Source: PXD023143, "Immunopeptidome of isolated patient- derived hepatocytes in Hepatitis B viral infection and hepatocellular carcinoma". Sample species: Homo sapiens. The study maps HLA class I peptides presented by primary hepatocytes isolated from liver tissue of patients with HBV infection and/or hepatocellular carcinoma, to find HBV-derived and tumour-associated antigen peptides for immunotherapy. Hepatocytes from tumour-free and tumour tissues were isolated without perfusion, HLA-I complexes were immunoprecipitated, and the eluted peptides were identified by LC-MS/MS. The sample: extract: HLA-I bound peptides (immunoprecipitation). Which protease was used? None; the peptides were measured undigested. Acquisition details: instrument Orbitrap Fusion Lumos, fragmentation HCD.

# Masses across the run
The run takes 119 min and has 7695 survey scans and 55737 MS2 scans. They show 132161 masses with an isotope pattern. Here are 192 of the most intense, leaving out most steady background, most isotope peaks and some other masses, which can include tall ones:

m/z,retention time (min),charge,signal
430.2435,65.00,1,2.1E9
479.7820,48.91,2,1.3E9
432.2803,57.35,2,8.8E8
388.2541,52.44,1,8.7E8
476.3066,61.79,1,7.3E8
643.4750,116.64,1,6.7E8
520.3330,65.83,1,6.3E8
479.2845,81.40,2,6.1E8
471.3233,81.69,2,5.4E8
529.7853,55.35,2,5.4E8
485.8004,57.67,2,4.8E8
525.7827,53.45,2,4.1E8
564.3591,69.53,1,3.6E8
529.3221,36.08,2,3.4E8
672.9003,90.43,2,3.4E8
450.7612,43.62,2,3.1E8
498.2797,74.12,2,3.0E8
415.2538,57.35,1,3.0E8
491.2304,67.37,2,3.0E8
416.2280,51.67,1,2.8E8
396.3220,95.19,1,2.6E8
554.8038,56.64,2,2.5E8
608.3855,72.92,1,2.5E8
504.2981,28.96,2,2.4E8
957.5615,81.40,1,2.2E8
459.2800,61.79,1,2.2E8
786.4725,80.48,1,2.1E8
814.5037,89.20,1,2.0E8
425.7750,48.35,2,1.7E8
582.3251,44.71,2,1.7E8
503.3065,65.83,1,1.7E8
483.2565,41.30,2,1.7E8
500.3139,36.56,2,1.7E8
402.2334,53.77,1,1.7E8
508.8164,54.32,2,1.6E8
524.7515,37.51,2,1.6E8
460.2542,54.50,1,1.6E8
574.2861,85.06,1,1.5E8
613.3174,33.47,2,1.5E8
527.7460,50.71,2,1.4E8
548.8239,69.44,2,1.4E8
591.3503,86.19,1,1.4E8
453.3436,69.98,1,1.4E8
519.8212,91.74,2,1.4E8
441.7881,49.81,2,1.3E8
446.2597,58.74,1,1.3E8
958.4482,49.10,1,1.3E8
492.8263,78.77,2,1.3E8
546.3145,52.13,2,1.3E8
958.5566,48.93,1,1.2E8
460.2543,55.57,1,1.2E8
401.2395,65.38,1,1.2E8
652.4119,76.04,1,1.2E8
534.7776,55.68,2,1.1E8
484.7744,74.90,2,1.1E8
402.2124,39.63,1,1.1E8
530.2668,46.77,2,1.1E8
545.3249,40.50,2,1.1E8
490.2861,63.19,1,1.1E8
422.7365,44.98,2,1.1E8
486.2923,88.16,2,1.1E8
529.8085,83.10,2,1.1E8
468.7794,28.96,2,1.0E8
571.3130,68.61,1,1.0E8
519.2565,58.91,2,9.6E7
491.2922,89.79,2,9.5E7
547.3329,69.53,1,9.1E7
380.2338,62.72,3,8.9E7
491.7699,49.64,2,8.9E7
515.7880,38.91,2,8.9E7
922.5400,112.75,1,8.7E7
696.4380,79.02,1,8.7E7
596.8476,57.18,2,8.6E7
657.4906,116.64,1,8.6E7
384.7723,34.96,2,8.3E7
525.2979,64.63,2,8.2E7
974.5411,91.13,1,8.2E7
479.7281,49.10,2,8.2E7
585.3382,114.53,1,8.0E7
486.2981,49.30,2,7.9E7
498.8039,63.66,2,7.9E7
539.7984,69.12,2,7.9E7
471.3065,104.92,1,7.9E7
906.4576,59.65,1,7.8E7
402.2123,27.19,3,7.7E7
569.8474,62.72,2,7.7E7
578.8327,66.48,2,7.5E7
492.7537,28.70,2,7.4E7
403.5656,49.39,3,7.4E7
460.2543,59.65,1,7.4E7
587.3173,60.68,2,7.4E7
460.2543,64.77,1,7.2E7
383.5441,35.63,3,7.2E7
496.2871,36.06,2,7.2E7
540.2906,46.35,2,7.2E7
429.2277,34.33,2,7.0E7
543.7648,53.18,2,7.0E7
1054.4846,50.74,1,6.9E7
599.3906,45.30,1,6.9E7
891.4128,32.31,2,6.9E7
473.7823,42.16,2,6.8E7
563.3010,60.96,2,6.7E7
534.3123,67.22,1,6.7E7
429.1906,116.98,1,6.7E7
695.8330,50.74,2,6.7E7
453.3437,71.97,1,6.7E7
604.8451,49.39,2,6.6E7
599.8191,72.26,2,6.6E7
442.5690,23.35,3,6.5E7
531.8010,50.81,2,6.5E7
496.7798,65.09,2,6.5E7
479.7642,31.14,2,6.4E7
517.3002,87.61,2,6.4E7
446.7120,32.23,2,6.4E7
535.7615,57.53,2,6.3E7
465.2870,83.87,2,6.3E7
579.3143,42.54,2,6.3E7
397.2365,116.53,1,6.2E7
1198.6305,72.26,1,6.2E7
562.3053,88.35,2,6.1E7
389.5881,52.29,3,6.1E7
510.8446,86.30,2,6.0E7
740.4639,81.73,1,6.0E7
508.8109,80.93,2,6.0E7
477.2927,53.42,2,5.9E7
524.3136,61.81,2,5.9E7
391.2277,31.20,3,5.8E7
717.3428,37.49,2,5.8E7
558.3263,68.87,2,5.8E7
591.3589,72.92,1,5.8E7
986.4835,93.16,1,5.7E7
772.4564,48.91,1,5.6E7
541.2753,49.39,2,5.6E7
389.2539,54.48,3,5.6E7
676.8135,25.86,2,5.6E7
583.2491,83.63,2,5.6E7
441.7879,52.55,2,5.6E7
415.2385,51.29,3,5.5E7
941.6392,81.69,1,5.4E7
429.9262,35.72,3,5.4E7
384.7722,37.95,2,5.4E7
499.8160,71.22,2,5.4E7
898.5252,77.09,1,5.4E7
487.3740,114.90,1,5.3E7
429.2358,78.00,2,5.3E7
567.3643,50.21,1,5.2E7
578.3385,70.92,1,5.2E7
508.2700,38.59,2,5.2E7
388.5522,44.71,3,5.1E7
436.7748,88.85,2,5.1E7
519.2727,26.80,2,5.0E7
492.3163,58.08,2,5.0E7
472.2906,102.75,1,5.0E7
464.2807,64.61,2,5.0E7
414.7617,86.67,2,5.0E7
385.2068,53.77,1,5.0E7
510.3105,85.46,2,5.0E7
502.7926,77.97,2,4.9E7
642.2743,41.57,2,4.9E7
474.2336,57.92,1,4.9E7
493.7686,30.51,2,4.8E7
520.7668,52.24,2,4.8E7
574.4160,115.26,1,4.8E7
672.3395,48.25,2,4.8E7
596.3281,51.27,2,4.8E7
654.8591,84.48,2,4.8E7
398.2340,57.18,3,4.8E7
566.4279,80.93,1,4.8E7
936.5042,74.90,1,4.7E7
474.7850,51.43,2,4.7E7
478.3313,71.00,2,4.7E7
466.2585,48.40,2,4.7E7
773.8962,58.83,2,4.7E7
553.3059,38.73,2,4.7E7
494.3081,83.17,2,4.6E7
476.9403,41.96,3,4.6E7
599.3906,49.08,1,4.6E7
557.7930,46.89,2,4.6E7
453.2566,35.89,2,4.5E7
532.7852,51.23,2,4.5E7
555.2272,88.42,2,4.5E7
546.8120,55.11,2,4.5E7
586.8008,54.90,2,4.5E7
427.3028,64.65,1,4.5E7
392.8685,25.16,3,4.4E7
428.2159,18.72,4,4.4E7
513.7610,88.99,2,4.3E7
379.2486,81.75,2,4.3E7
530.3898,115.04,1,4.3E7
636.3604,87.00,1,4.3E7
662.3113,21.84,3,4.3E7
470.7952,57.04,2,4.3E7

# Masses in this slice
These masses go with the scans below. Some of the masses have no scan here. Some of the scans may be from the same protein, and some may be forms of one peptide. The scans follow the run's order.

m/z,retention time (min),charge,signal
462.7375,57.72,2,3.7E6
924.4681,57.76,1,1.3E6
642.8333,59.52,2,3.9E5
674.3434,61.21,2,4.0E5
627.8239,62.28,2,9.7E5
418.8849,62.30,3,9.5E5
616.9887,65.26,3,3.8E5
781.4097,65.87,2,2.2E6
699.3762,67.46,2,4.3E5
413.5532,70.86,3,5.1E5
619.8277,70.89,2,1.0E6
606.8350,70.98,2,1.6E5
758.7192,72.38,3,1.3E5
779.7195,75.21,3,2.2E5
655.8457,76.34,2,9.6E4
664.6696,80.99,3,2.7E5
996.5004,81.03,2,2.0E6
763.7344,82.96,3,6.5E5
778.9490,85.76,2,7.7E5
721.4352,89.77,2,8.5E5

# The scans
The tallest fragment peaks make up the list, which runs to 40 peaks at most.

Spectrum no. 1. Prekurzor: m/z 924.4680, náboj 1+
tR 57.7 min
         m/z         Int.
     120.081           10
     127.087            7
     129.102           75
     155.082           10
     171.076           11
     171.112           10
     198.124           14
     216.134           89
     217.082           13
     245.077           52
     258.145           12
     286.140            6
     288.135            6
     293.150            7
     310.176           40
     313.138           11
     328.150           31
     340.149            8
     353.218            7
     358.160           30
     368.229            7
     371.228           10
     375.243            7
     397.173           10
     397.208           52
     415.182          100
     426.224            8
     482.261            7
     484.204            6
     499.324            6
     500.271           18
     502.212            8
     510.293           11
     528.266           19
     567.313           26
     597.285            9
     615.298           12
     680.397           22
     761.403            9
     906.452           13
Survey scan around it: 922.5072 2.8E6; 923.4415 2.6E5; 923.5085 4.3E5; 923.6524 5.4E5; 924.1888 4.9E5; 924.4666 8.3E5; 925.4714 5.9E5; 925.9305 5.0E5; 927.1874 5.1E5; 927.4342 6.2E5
Sequences that fit:
1. DELGLSKY - near certain, 99%
Protein: Carbamoyl-phosphate synthase [ammonia], mitochondrial (CPS1, P31327)
Interpreted peaks:
- internal LG, 171.11
- internal SK-18, 198.12
- internal SK, 216.13
- a2, 217.08
- b2, 245.08
- internal GLS, 258.15
- y2, 310.18
- b3, 358.16
- internal LGLS, 371.23
- b4-18, 397.17
- y3, 397.21
- b4, 415.18
- a5, 500.27
- y4, 510.29
- b5, 528.27
- y5, 567.31
- b6-18, 597.29
- b6, 615.30
- y6, 680.40
- precursor-18, 906.45

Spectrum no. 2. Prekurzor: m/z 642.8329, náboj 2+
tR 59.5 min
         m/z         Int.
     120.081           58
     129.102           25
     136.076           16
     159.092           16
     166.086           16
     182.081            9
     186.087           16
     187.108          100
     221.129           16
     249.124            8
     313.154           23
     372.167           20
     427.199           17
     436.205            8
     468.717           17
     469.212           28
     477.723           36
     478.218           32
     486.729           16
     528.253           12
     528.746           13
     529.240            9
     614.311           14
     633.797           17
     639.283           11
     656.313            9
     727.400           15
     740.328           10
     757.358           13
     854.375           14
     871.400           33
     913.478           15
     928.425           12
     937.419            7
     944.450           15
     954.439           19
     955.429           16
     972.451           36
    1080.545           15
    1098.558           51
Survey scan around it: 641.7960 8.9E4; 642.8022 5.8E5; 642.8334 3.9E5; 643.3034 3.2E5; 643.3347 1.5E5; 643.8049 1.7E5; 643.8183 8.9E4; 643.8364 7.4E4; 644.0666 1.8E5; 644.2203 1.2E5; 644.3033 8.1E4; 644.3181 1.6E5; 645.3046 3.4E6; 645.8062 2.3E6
Sequences that fit:
1. GQWLQEEKVPA - near certain, 99%
Protein: Carbamoyl-phosphate synthase [ammonia], mitochondrial (CPS1, P31327)
Interpreted peaks:
- imm W, 159.09
- b2, 186.09
- y2, 187.11
- b3, 372.17
- b7-17, 854.38
- b7, 871.40
- b9-18, 1080.55
- b9, 1098.56

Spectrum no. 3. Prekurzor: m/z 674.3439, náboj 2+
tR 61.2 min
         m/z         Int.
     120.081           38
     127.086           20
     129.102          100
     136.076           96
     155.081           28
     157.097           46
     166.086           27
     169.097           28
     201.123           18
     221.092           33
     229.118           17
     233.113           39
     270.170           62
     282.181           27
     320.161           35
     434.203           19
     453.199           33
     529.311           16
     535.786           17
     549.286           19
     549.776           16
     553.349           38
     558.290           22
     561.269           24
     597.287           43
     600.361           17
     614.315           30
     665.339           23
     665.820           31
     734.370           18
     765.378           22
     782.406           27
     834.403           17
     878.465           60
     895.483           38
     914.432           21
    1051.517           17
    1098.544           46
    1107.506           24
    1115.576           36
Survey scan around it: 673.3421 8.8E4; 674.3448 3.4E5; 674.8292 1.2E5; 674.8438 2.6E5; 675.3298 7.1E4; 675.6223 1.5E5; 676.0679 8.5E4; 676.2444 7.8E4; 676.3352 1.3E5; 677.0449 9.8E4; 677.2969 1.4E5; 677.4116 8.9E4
Sequences that fit:
1. QEEKVPAIYGVD - very likely, 90%
Protein: Carbamoyl-phosphate synthase [ammonia], mitochondrial (CPS1, P31327)
Interpreted peaks:
- internal GV-28, 129.10
- imm Y, 136.08
- internal GV, 157.10
- internal PA, 169.10
- internal YG, 221.09
- y2, 233.11
- internal PAI, 282.18
- internal YGV, 320.16
- y4, 453.20
- b10-18^2, 549.29
- b10-17^2, 549.78
- b10^2, 558.29
- b5-17, 597.29
- b5, 614.32
- precursor-18^2, 665.34
- y7, 734.37
- b7-17, 765.38
- b7, 782.41
- b8-17, 878.47
- b8, 895.48
- b10-17, 1098.54
- b10, 1115.58

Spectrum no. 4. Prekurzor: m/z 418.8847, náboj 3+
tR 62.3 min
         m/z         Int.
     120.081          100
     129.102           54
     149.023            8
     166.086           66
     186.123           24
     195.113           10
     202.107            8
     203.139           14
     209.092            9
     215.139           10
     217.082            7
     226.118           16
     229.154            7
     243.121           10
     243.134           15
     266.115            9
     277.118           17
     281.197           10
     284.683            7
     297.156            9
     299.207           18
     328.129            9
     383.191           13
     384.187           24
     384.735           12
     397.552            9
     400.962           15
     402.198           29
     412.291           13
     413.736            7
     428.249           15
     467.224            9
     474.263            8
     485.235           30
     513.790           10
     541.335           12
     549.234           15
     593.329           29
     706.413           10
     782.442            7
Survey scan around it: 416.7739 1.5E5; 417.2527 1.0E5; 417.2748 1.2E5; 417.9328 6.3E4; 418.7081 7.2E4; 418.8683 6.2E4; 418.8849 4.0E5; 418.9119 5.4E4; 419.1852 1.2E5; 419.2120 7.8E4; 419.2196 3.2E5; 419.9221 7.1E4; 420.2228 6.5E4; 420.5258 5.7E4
Sequences that fit:
1. DKGTM[Oxidation]LGKIEF - very likely, 90%
Protein: Carbamoyl-phosphate synthase [ammonia], mitochondrial (CPS1, P31327)
Interpreted peaks:
- imm F, 120.08
- y1, 166.09
- internal KG, 186.12
- internal IE-28, 215.14
- b2-18, 226.12
- internal IE, 243.13
- b5-18^2, 266.12
- y2-18, 277.12
- internal LGK, 299.21
- b4-18, 384.19
- precursor-64^3, 397.55
- b4, 402.20
- internal LGKI, 412.29
- internal GKIE, 428.25
- b5-64, 485.24
- b5, 549.23
- y5, 593.33
- y6, 706.41

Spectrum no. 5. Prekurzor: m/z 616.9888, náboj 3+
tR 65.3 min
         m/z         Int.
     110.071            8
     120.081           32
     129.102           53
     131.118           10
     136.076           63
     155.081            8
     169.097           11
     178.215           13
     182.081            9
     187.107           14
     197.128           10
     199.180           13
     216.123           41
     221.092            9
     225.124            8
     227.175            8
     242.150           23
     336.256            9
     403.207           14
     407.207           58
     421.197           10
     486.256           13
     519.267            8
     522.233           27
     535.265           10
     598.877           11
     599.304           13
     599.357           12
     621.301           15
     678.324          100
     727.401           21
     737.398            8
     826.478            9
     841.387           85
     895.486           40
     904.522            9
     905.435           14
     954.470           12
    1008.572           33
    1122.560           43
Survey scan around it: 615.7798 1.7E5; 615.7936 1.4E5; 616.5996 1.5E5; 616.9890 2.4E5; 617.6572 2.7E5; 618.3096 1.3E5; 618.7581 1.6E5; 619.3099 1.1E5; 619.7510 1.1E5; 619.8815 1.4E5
Sequences that fit:
1. LQEEKVPAIYGVDTRM - near certain, 99%
Protein: Carbamoyl-phosphate synthase [ammonia], mitochondrial (CPS1, P31327)
Interpreted peaks:
- imm Y, 136.08
- internal PA, 169.10
- internal VP, 197.13
- internal YG, 221.09
- b2-17, 225.12
- b2, 242.15
- y3, 407.21
- y7^2, 421.20
- internal EEKV, 486.26
- y4, 522.23
- y5, 621.30
- y6, 678.32
- b6, 727.40
- y7, 841.39
- b8, 895.49
- y8, 954.47
- b9, 1008.57
- y10, 1122.56

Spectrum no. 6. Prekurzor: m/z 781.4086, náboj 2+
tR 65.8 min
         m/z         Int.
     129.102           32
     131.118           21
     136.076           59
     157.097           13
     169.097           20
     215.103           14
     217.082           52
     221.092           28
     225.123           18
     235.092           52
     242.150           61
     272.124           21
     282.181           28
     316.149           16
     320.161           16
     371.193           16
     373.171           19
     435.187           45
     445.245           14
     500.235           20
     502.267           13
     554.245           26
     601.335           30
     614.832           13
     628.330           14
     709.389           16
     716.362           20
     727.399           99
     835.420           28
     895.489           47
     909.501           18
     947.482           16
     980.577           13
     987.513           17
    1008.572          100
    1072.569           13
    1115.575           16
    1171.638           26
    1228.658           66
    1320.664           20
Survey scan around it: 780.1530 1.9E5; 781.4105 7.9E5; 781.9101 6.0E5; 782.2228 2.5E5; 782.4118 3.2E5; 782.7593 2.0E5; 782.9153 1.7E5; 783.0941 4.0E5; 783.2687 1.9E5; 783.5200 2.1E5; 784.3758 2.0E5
Relative to scan 5, this peptide measures about 287.14 Da lighter. The peaks in common include that scan's b2, b6, b8 and b9. Moved by the same mass: scan 5's y4 to 235.09 (y2 here), y7 to 554.25 (y5 here), y10 to 835.42 (y8 here).
Sequences that fit:
1. LQEEKVPAIYGVDT - near certain, 99%
Protein: Carbamoyl-phosphate synthase [ammonia], mitochondrial (CPS1, P31327)
Interpreted peaks:
- internal GV-28, 129.10
- imm Y, 136.08
- internal GV, 157.10
- internal PA, 169.10
- internal VD, 215.10
- y2-18, 217.08
- internal YG, 221.09
- b2-17, 225.12
- y2, 235.09
- b2, 242.15
- internal GVD, 272.12
- internal PAI, 282.18
- y3-18, 316.15
- internal YGV, 320.16
- b3, 371.19
- y4-18, 373.17
- internal YGVD, 435.19
- internal PAIY, 445.25
- b4, 500.24
- internal PAIYG, 502.27
- y5, 554.25
- internal PAIYGV, 601.34
- b11^2, 614.83
- b5, 628.33
- b6-18, 709.39
- b6, 727.40
- y8, 835.42
- b8, 895.49
- a9, 980.58
- b9, 1008.57
- b10, 1171.64
- b11, 1228.66
- y12, 1320.66

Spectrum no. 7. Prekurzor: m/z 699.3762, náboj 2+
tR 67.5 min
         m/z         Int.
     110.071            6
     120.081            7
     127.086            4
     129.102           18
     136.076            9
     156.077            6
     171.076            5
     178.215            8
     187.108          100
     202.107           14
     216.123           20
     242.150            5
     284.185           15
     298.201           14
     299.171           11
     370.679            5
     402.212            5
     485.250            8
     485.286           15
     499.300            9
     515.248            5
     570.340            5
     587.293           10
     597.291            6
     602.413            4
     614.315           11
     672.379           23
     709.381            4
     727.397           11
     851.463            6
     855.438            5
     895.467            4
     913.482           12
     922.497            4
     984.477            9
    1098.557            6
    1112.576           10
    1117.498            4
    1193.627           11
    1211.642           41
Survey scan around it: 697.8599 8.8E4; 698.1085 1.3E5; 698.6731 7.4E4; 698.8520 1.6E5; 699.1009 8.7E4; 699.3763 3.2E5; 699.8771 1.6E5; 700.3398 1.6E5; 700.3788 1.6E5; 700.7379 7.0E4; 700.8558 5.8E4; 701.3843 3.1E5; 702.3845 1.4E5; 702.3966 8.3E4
Against scan 2, this peptide measures about 113.09 Da heavier. The peaks in common include that scan's y2. Shifted by that mass: that scan's b2 to 299.17 (b3 here), b3 to 485.25 (b4 here), b7 to 984.48 (b8 here), b9 to 1211.64 (b10 here).
Sequences that fit:
1. LGQWLQEEKVPA - near certain, 99%
Protein: Carbamoyl-phosphate synthase [ammonia], mitochondrial (CPS1, P31327)
Interpreted peaks:
- y2, 187.11
- internal LQ, 242.15
- b3, 299.17
- b4, 485.25
- internal QEEK, 515.25
- y10^2, 614.32
- b7, 855.44
- b8, 984.48
- b9, 1112.58
- b10-18, 1193.63
- b10, 1211.64

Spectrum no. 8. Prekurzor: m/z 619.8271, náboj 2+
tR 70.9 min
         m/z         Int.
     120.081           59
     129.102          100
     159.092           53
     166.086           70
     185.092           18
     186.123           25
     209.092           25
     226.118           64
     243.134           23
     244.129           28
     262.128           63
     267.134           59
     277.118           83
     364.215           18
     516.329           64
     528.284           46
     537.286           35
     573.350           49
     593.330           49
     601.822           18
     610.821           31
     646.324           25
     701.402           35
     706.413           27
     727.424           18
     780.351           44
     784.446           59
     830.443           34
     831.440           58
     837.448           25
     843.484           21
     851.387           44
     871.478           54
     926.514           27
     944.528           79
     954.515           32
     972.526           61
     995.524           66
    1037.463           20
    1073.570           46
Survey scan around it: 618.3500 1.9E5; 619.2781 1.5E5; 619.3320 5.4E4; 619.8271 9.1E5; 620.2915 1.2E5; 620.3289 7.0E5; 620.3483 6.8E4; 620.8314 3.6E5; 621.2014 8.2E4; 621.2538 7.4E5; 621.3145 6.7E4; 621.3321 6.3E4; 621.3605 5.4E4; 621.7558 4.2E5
Against scan 4, this peptide measures about 15.99 Da lighter. The peaks in common include that scan's y1, y5 and y6.
Sequences that fit:
1. DKGTMLGKIEF - near certain, 99%
Protein: Carbamoyl-phosphate synthase [ammonia], mitochondrial (CPS1, P31327)
Interpreted peaks:
- imm F, 120.08
- y1, 166.09
- internal KG, 186.12
- b2-18, 226.12
- internal IE, 243.13
- b2, 244.13
- y2-18, 277.12
- b10-18^2, 528.28
- b10^2, 537.29
- y5, 593.33
- precursor-18^2, 610.82
- b6, 646.32
- y6, 706.41
- b8, 831.44
- y7, 837.45
- b9-18, 926.51
- b9, 944.53
- y9, 995.52
- b10, 1073.57

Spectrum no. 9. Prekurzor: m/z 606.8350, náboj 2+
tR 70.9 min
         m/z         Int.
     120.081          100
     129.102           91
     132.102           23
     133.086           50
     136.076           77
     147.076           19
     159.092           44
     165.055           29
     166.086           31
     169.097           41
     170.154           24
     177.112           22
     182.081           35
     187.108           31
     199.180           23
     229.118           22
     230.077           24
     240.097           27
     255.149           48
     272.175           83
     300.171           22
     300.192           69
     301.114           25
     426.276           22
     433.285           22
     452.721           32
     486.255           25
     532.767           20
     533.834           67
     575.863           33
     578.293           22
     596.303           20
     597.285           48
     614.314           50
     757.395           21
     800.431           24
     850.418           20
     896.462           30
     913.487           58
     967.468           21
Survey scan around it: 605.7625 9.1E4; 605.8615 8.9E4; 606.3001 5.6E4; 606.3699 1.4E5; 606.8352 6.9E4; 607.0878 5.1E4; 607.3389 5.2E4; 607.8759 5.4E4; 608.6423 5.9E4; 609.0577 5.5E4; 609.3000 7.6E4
Sequences that fit:
1. WLQEEKVPAI - very likely, 90%
Protein: Carbamoyl-phosphate synthase [ammonia], mitochondrial (CPS1, P31327)
Interpreted peaks:
- y1, 132.10
- imm W, 159.09
- a2, 272.18
- b2, 300.17
- y3, 300.19
- internal EEKV, 486.26
- b9-17^2, 532.77
- b7-17, 896.46
- b7, 913.49

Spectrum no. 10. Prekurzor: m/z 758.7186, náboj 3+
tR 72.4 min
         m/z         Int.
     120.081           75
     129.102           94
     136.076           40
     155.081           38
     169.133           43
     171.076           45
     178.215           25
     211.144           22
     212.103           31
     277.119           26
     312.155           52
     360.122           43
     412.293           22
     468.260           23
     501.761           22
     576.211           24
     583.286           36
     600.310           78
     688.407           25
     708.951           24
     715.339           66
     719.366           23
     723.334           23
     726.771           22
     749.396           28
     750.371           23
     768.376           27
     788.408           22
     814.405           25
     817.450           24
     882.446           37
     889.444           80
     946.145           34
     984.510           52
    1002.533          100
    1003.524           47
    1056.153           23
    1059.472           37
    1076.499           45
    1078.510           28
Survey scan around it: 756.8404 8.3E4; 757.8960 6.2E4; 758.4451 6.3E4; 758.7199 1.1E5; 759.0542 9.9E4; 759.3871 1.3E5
Sequences that fit:
1. LGKIEFEGQPVDFVDPNKQN - very likely, 90%
Protein: Carbamoyl-phosphate synthase [ammonia], mitochondrial (CPS1, P31327)
Interpreted peaks:
- imm F, 120.08
- internal PVD, 312.16
- b4, 412.29
- internal PNKQ, 468.26
- b9^2, 501.76
- y5-17, 583.29
- y5, 600.31
- b6, 688.41
- y6, 715.34
- y7, 814.41
- b7, 817.45
- b9-18, 984.51
- b9, 1002.53
- y9-17, 1059.47
- y9, 1076.50

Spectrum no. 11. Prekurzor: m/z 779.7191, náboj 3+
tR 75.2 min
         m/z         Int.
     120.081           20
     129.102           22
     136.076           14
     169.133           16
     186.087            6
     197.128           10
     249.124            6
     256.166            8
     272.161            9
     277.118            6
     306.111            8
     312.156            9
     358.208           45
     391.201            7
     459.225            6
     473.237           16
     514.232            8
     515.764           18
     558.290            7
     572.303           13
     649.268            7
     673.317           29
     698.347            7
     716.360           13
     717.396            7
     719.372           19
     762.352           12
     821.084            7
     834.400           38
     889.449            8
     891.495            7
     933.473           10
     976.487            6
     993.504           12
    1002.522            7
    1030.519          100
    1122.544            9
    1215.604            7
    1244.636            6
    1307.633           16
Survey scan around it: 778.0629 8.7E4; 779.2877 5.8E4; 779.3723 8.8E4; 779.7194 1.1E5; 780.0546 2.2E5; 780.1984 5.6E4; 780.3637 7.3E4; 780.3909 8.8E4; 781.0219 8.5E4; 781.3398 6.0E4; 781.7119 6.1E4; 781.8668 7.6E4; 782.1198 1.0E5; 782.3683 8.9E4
Sequences that fit:
1. GTM[Oxidation]LGKIEFEGQPVDFVDPNK - near certain, 99%
Protein: Carbamoyl-phosphate synthase [ammonia], mitochondrial (CPS1, P31327)
Interpreted peaks:
- imm F, 120.08
- y1-18, 129.10
- internal PV-28, 169.13
- internal GQ, 186.09
- internal PV, 197.13
- internal EF-28, 249.12
- internal EF, 277.12
- b3, 306.11
- internal PVD, 312.16
- y3, 358.21
- internal PVDF, 459.23
- y4, 473.24
- y9^2, 515.76
- internal PVDFV, 558.29
- y5, 572.30
- internal PVDFVD, 673.32
- b7, 717.40
- y6, 719.37
- y7, 834.40
- y8, 933.47
- b9-17, 976.49
- b9, 993.50
- y9, 1030.52
- b10, 1122.54
- y11, 1215.60
- b12, 1307.63

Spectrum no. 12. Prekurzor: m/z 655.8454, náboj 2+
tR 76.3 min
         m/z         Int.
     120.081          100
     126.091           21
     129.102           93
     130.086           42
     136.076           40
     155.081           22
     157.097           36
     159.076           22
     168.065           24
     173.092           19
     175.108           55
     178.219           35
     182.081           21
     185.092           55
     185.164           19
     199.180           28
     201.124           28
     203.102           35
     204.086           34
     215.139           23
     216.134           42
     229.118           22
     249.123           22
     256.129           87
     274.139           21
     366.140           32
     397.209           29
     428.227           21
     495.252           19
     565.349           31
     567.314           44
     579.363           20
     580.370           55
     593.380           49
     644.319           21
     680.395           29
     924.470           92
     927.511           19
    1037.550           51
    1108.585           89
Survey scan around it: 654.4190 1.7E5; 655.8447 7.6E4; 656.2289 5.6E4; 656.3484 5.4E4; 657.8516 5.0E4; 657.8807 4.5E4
Relative to scan 1, this peptide measures about 386.22 Da heavier. Shared peaks include that scan's y3, y5 and y6.
Sequences that fit:
1. TTALDELGLSKY - near certain, 99%
Protein: Carbamoyl-phosphate synthase [ammonia], mitochondrial (CPS1, P31327)
Interpreted peaks:
- imm Y, 136.08
- internal TA-18, 155.08
- internal TA, 173.09
- a2, 175.11
- y1, 182.08
- b2-18, 185.09
- internal LS, 201.12
- b2, 203.10
- internal SK, 216.13
- internal LD, 229.12
- b3-18, 256.13
- b3, 274.14
- y3, 397.21
- y5, 567.31
- y6, 680.40
- y8, 924.47
- y9, 1037.55
- y10, 1108.59

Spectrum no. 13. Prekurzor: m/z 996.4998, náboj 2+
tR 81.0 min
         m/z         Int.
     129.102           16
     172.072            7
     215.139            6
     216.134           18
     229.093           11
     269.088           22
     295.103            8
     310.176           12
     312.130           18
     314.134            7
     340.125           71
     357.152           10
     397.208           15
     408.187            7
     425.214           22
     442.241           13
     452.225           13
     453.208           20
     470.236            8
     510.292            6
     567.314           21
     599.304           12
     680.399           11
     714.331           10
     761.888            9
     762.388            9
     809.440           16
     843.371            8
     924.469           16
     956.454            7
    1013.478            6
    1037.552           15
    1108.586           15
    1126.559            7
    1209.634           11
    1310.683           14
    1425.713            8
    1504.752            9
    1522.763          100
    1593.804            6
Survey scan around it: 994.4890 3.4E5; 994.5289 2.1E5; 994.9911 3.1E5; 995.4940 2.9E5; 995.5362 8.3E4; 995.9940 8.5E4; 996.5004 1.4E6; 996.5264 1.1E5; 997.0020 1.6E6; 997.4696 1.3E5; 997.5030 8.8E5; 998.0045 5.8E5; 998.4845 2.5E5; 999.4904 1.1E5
Relative to scan 12, the neutral mass is about 681.31 Da heavier. The peaks in common include scan 12's y3, y5, y6, y8, y9 and y10.
Sequences that fit:
1. IGNGGAPDTTALDELGLSKY - near certain, 99%
Protein: Carbamoyl-phosphate synthase [ammonia], mitochondrial (CPS1, P31327)
Interpreted peaks:
- internal GN, 172.07
- internal SK, 216.13
- internal GNG, 229.09
- y2, 310.18
- internal PDT, 314.13
- y3, 397.21
- a6, 442.24
- b6-18, 452.23
- b6-17, 453.21
- b6, 470.24
- y4, 510.29
- y5, 567.31
- internal PDTTAL, 599.30
- y6, 680.40
- y14^2, 761.89
- y14^2 isotope, 762.39
- y7, 809.44
- y8, 924.47
- y9, 1037.55
- y10, 1108.59
- y11, 1209.63
- y12, 1310.68
- y14-18, 1504.75
- y14, 1522.76
- y15, 1593.80

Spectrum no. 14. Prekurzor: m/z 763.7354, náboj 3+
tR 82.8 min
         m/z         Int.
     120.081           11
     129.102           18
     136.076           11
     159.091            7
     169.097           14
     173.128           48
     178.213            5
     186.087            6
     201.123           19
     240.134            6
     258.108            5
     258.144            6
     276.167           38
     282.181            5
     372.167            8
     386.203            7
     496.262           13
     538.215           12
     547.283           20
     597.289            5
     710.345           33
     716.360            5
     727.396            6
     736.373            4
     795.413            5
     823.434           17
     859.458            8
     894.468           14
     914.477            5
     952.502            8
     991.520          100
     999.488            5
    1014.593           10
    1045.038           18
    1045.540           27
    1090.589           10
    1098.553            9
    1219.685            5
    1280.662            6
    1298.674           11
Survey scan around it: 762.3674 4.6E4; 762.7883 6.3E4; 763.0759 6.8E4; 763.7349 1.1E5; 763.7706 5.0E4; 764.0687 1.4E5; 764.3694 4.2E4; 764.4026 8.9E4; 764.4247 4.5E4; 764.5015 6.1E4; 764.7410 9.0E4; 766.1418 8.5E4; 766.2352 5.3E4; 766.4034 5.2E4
Sequences that fit:
1. SLGQWLQEEKVPAIYGVDTR - near certain, 99%
Protein: Carbamoyl-phosphate synthase [ammonia], mitochondrial (CPS1, P31327)
Interpreted peaks:
- imm Y, 136.08
- imm W, 159.09
- internal PA, 169.10
- a2, 173.13
- internal GQ, 186.09
- b2, 201.12
- b3-18, 240.13
- internal QE, 258.11
- b3, 258.14
- y2, 276.17
- internal PAI, 282.18
- internal GQW, 372.17
- b4, 386.20
- y9^2, 496.26
- y5, 547.28
- y6, 710.35
- b7-18, 795.41
- y7, 823.43
- y15^2, 859.46
- y8, 894.47
- y16^2, 952.50
- y9, 991.52
- y18^2, 1045.04
- y18^2 isotope, 1045.54
- y10, 1090.59
- b11-18, 1280.66
- b11, 1298.67

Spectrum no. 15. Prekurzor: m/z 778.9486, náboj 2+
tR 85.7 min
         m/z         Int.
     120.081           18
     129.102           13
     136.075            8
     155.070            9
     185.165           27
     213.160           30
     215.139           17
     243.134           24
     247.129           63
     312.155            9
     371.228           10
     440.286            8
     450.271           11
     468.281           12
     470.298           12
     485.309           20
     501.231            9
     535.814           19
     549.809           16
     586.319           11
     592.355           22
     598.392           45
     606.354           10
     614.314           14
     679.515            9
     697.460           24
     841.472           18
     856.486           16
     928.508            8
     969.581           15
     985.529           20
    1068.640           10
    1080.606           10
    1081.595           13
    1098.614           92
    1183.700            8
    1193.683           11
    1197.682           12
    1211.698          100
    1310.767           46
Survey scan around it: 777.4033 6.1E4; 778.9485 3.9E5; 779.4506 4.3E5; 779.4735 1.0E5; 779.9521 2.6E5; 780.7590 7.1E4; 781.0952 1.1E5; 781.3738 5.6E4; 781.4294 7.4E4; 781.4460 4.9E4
Sequences that fit:
1. LESNGIKVSGLLVLD - near certain, 99%
Protein: Carbamoyl-phosphate synthase [ammonia], mitochondrial (CPS1, P31327)
Interpreted peaks:
- internal LV-28, 185.17
- internal LV, 213.16
- a2, 215.14
- b2, 243.13
- y2, 247.13
- b3-18, 312.16
- internal SGLL, 371.23
- b5, 501.23
- b11^2, 549.81
- a6, 586.32
- b12^2, 606.35
- b6, 614.31
- b8, 841.47
- b9, 928.51
- b10, 985.53
- b11-18, 1080.61
- b11-17, 1081.60
- b11, 1098.61
- a12, 1183.70
- b12-18, 1193.68
- b12, 1211.70
- b13, 1310.77

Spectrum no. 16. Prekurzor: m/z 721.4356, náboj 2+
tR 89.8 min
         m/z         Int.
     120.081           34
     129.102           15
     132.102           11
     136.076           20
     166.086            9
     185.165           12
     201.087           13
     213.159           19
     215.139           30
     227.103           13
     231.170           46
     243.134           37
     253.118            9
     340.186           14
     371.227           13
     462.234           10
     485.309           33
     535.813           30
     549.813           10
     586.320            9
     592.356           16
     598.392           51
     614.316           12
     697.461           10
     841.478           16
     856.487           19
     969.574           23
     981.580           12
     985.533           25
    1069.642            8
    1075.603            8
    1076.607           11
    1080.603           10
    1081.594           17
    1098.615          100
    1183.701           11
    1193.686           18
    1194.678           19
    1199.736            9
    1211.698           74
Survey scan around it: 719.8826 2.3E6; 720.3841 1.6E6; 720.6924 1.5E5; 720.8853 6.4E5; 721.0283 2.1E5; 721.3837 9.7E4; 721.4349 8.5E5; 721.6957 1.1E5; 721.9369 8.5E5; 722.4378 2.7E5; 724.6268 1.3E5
Against scan 15, the neutral mass is about 115.03 Da lighter. Recurring here: scan 15's b2, b6, b8, b10, b11, b11^2 and b12. Moved by the same mass: scan 15's y2 to 132.10 (y1 here).
Sequences that fit:
1. LESNGIKVSGLLVL - near certain, 99%
Protein: Carbamoyl-phosphate synthase [ammonia], mitochondrial (CPS1, P31327)
Interpreted peaks:
- y1, 132.10
- y2-18, 213.16
- a2, 215.14
- y2, 231.17
- b2, 243.13
- internal SGLL, 371.23
- b11^2, 549.81
- a6, 586.32
- b6, 614.32
- b8, 841.48
- b10, 985.53
- b11-18, 1080.60
- b11-17, 1081.59
- b11, 1098.62
- a12, 1183.70
- b12-18, 1193.69
- b12-17, 1194.68
- y12, 1199.74
- b12, 1211.70

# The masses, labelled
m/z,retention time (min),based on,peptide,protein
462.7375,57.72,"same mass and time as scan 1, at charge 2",DELGLSKY,CPS1
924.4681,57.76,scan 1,DELGLSKY,CPS1
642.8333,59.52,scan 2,GQWLQEEKVPA,CPS1
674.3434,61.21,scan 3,QEEKVPAIYGVD,CPS1
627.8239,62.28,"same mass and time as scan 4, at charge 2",DKGTM[Oxidation]LGKIEF,CPS1
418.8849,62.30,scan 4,DKGTM[Oxidation]LGKIEF,CPS1
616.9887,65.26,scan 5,LQEEKVPAIYGVDTRM,CPS1
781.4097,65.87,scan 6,LQEEKVPAIYGVDT,CPS1
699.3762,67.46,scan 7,LGQWLQEEKVPA,CPS1
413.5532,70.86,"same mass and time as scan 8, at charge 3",DKGTMLGKIEF,CPS1
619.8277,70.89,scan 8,DKGTMLGKIEF,CPS1
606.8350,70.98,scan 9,WLQEEKVPAI,CPS1
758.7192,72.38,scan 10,LGKIEFEGQPVDFVDPNKQN,CPS1
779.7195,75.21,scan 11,GTM[Oxidation]LGKIEFEGQPVDFVDPNK,CPS1
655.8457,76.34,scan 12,TTALDELGLSKY,CPS1
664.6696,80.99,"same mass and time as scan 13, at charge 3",IGNGGAPDTTALDELGLSKY,CPS1
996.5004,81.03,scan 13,IGNGGAPDTTALDELGLSKY,CPS1
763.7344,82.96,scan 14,SLGQWLQEEKVPAIYGVDTR,CPS1
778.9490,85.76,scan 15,LESNGIKVSGLLVLD,CPS1
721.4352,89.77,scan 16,LESNGIKVSGLLVL,CPS1

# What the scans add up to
- Scans 1, 2, 3, 4, 5, 6, 7, 8, 9, 10, 11, 12, 13, 14, 15 and 16: 15 peptides of Carbamoyl-phosphate synthase [ammonia], mitochondrial (CPS1, P31327). These scans cover residues 101-135, 148-168 and 175-199 of its 1500 residues.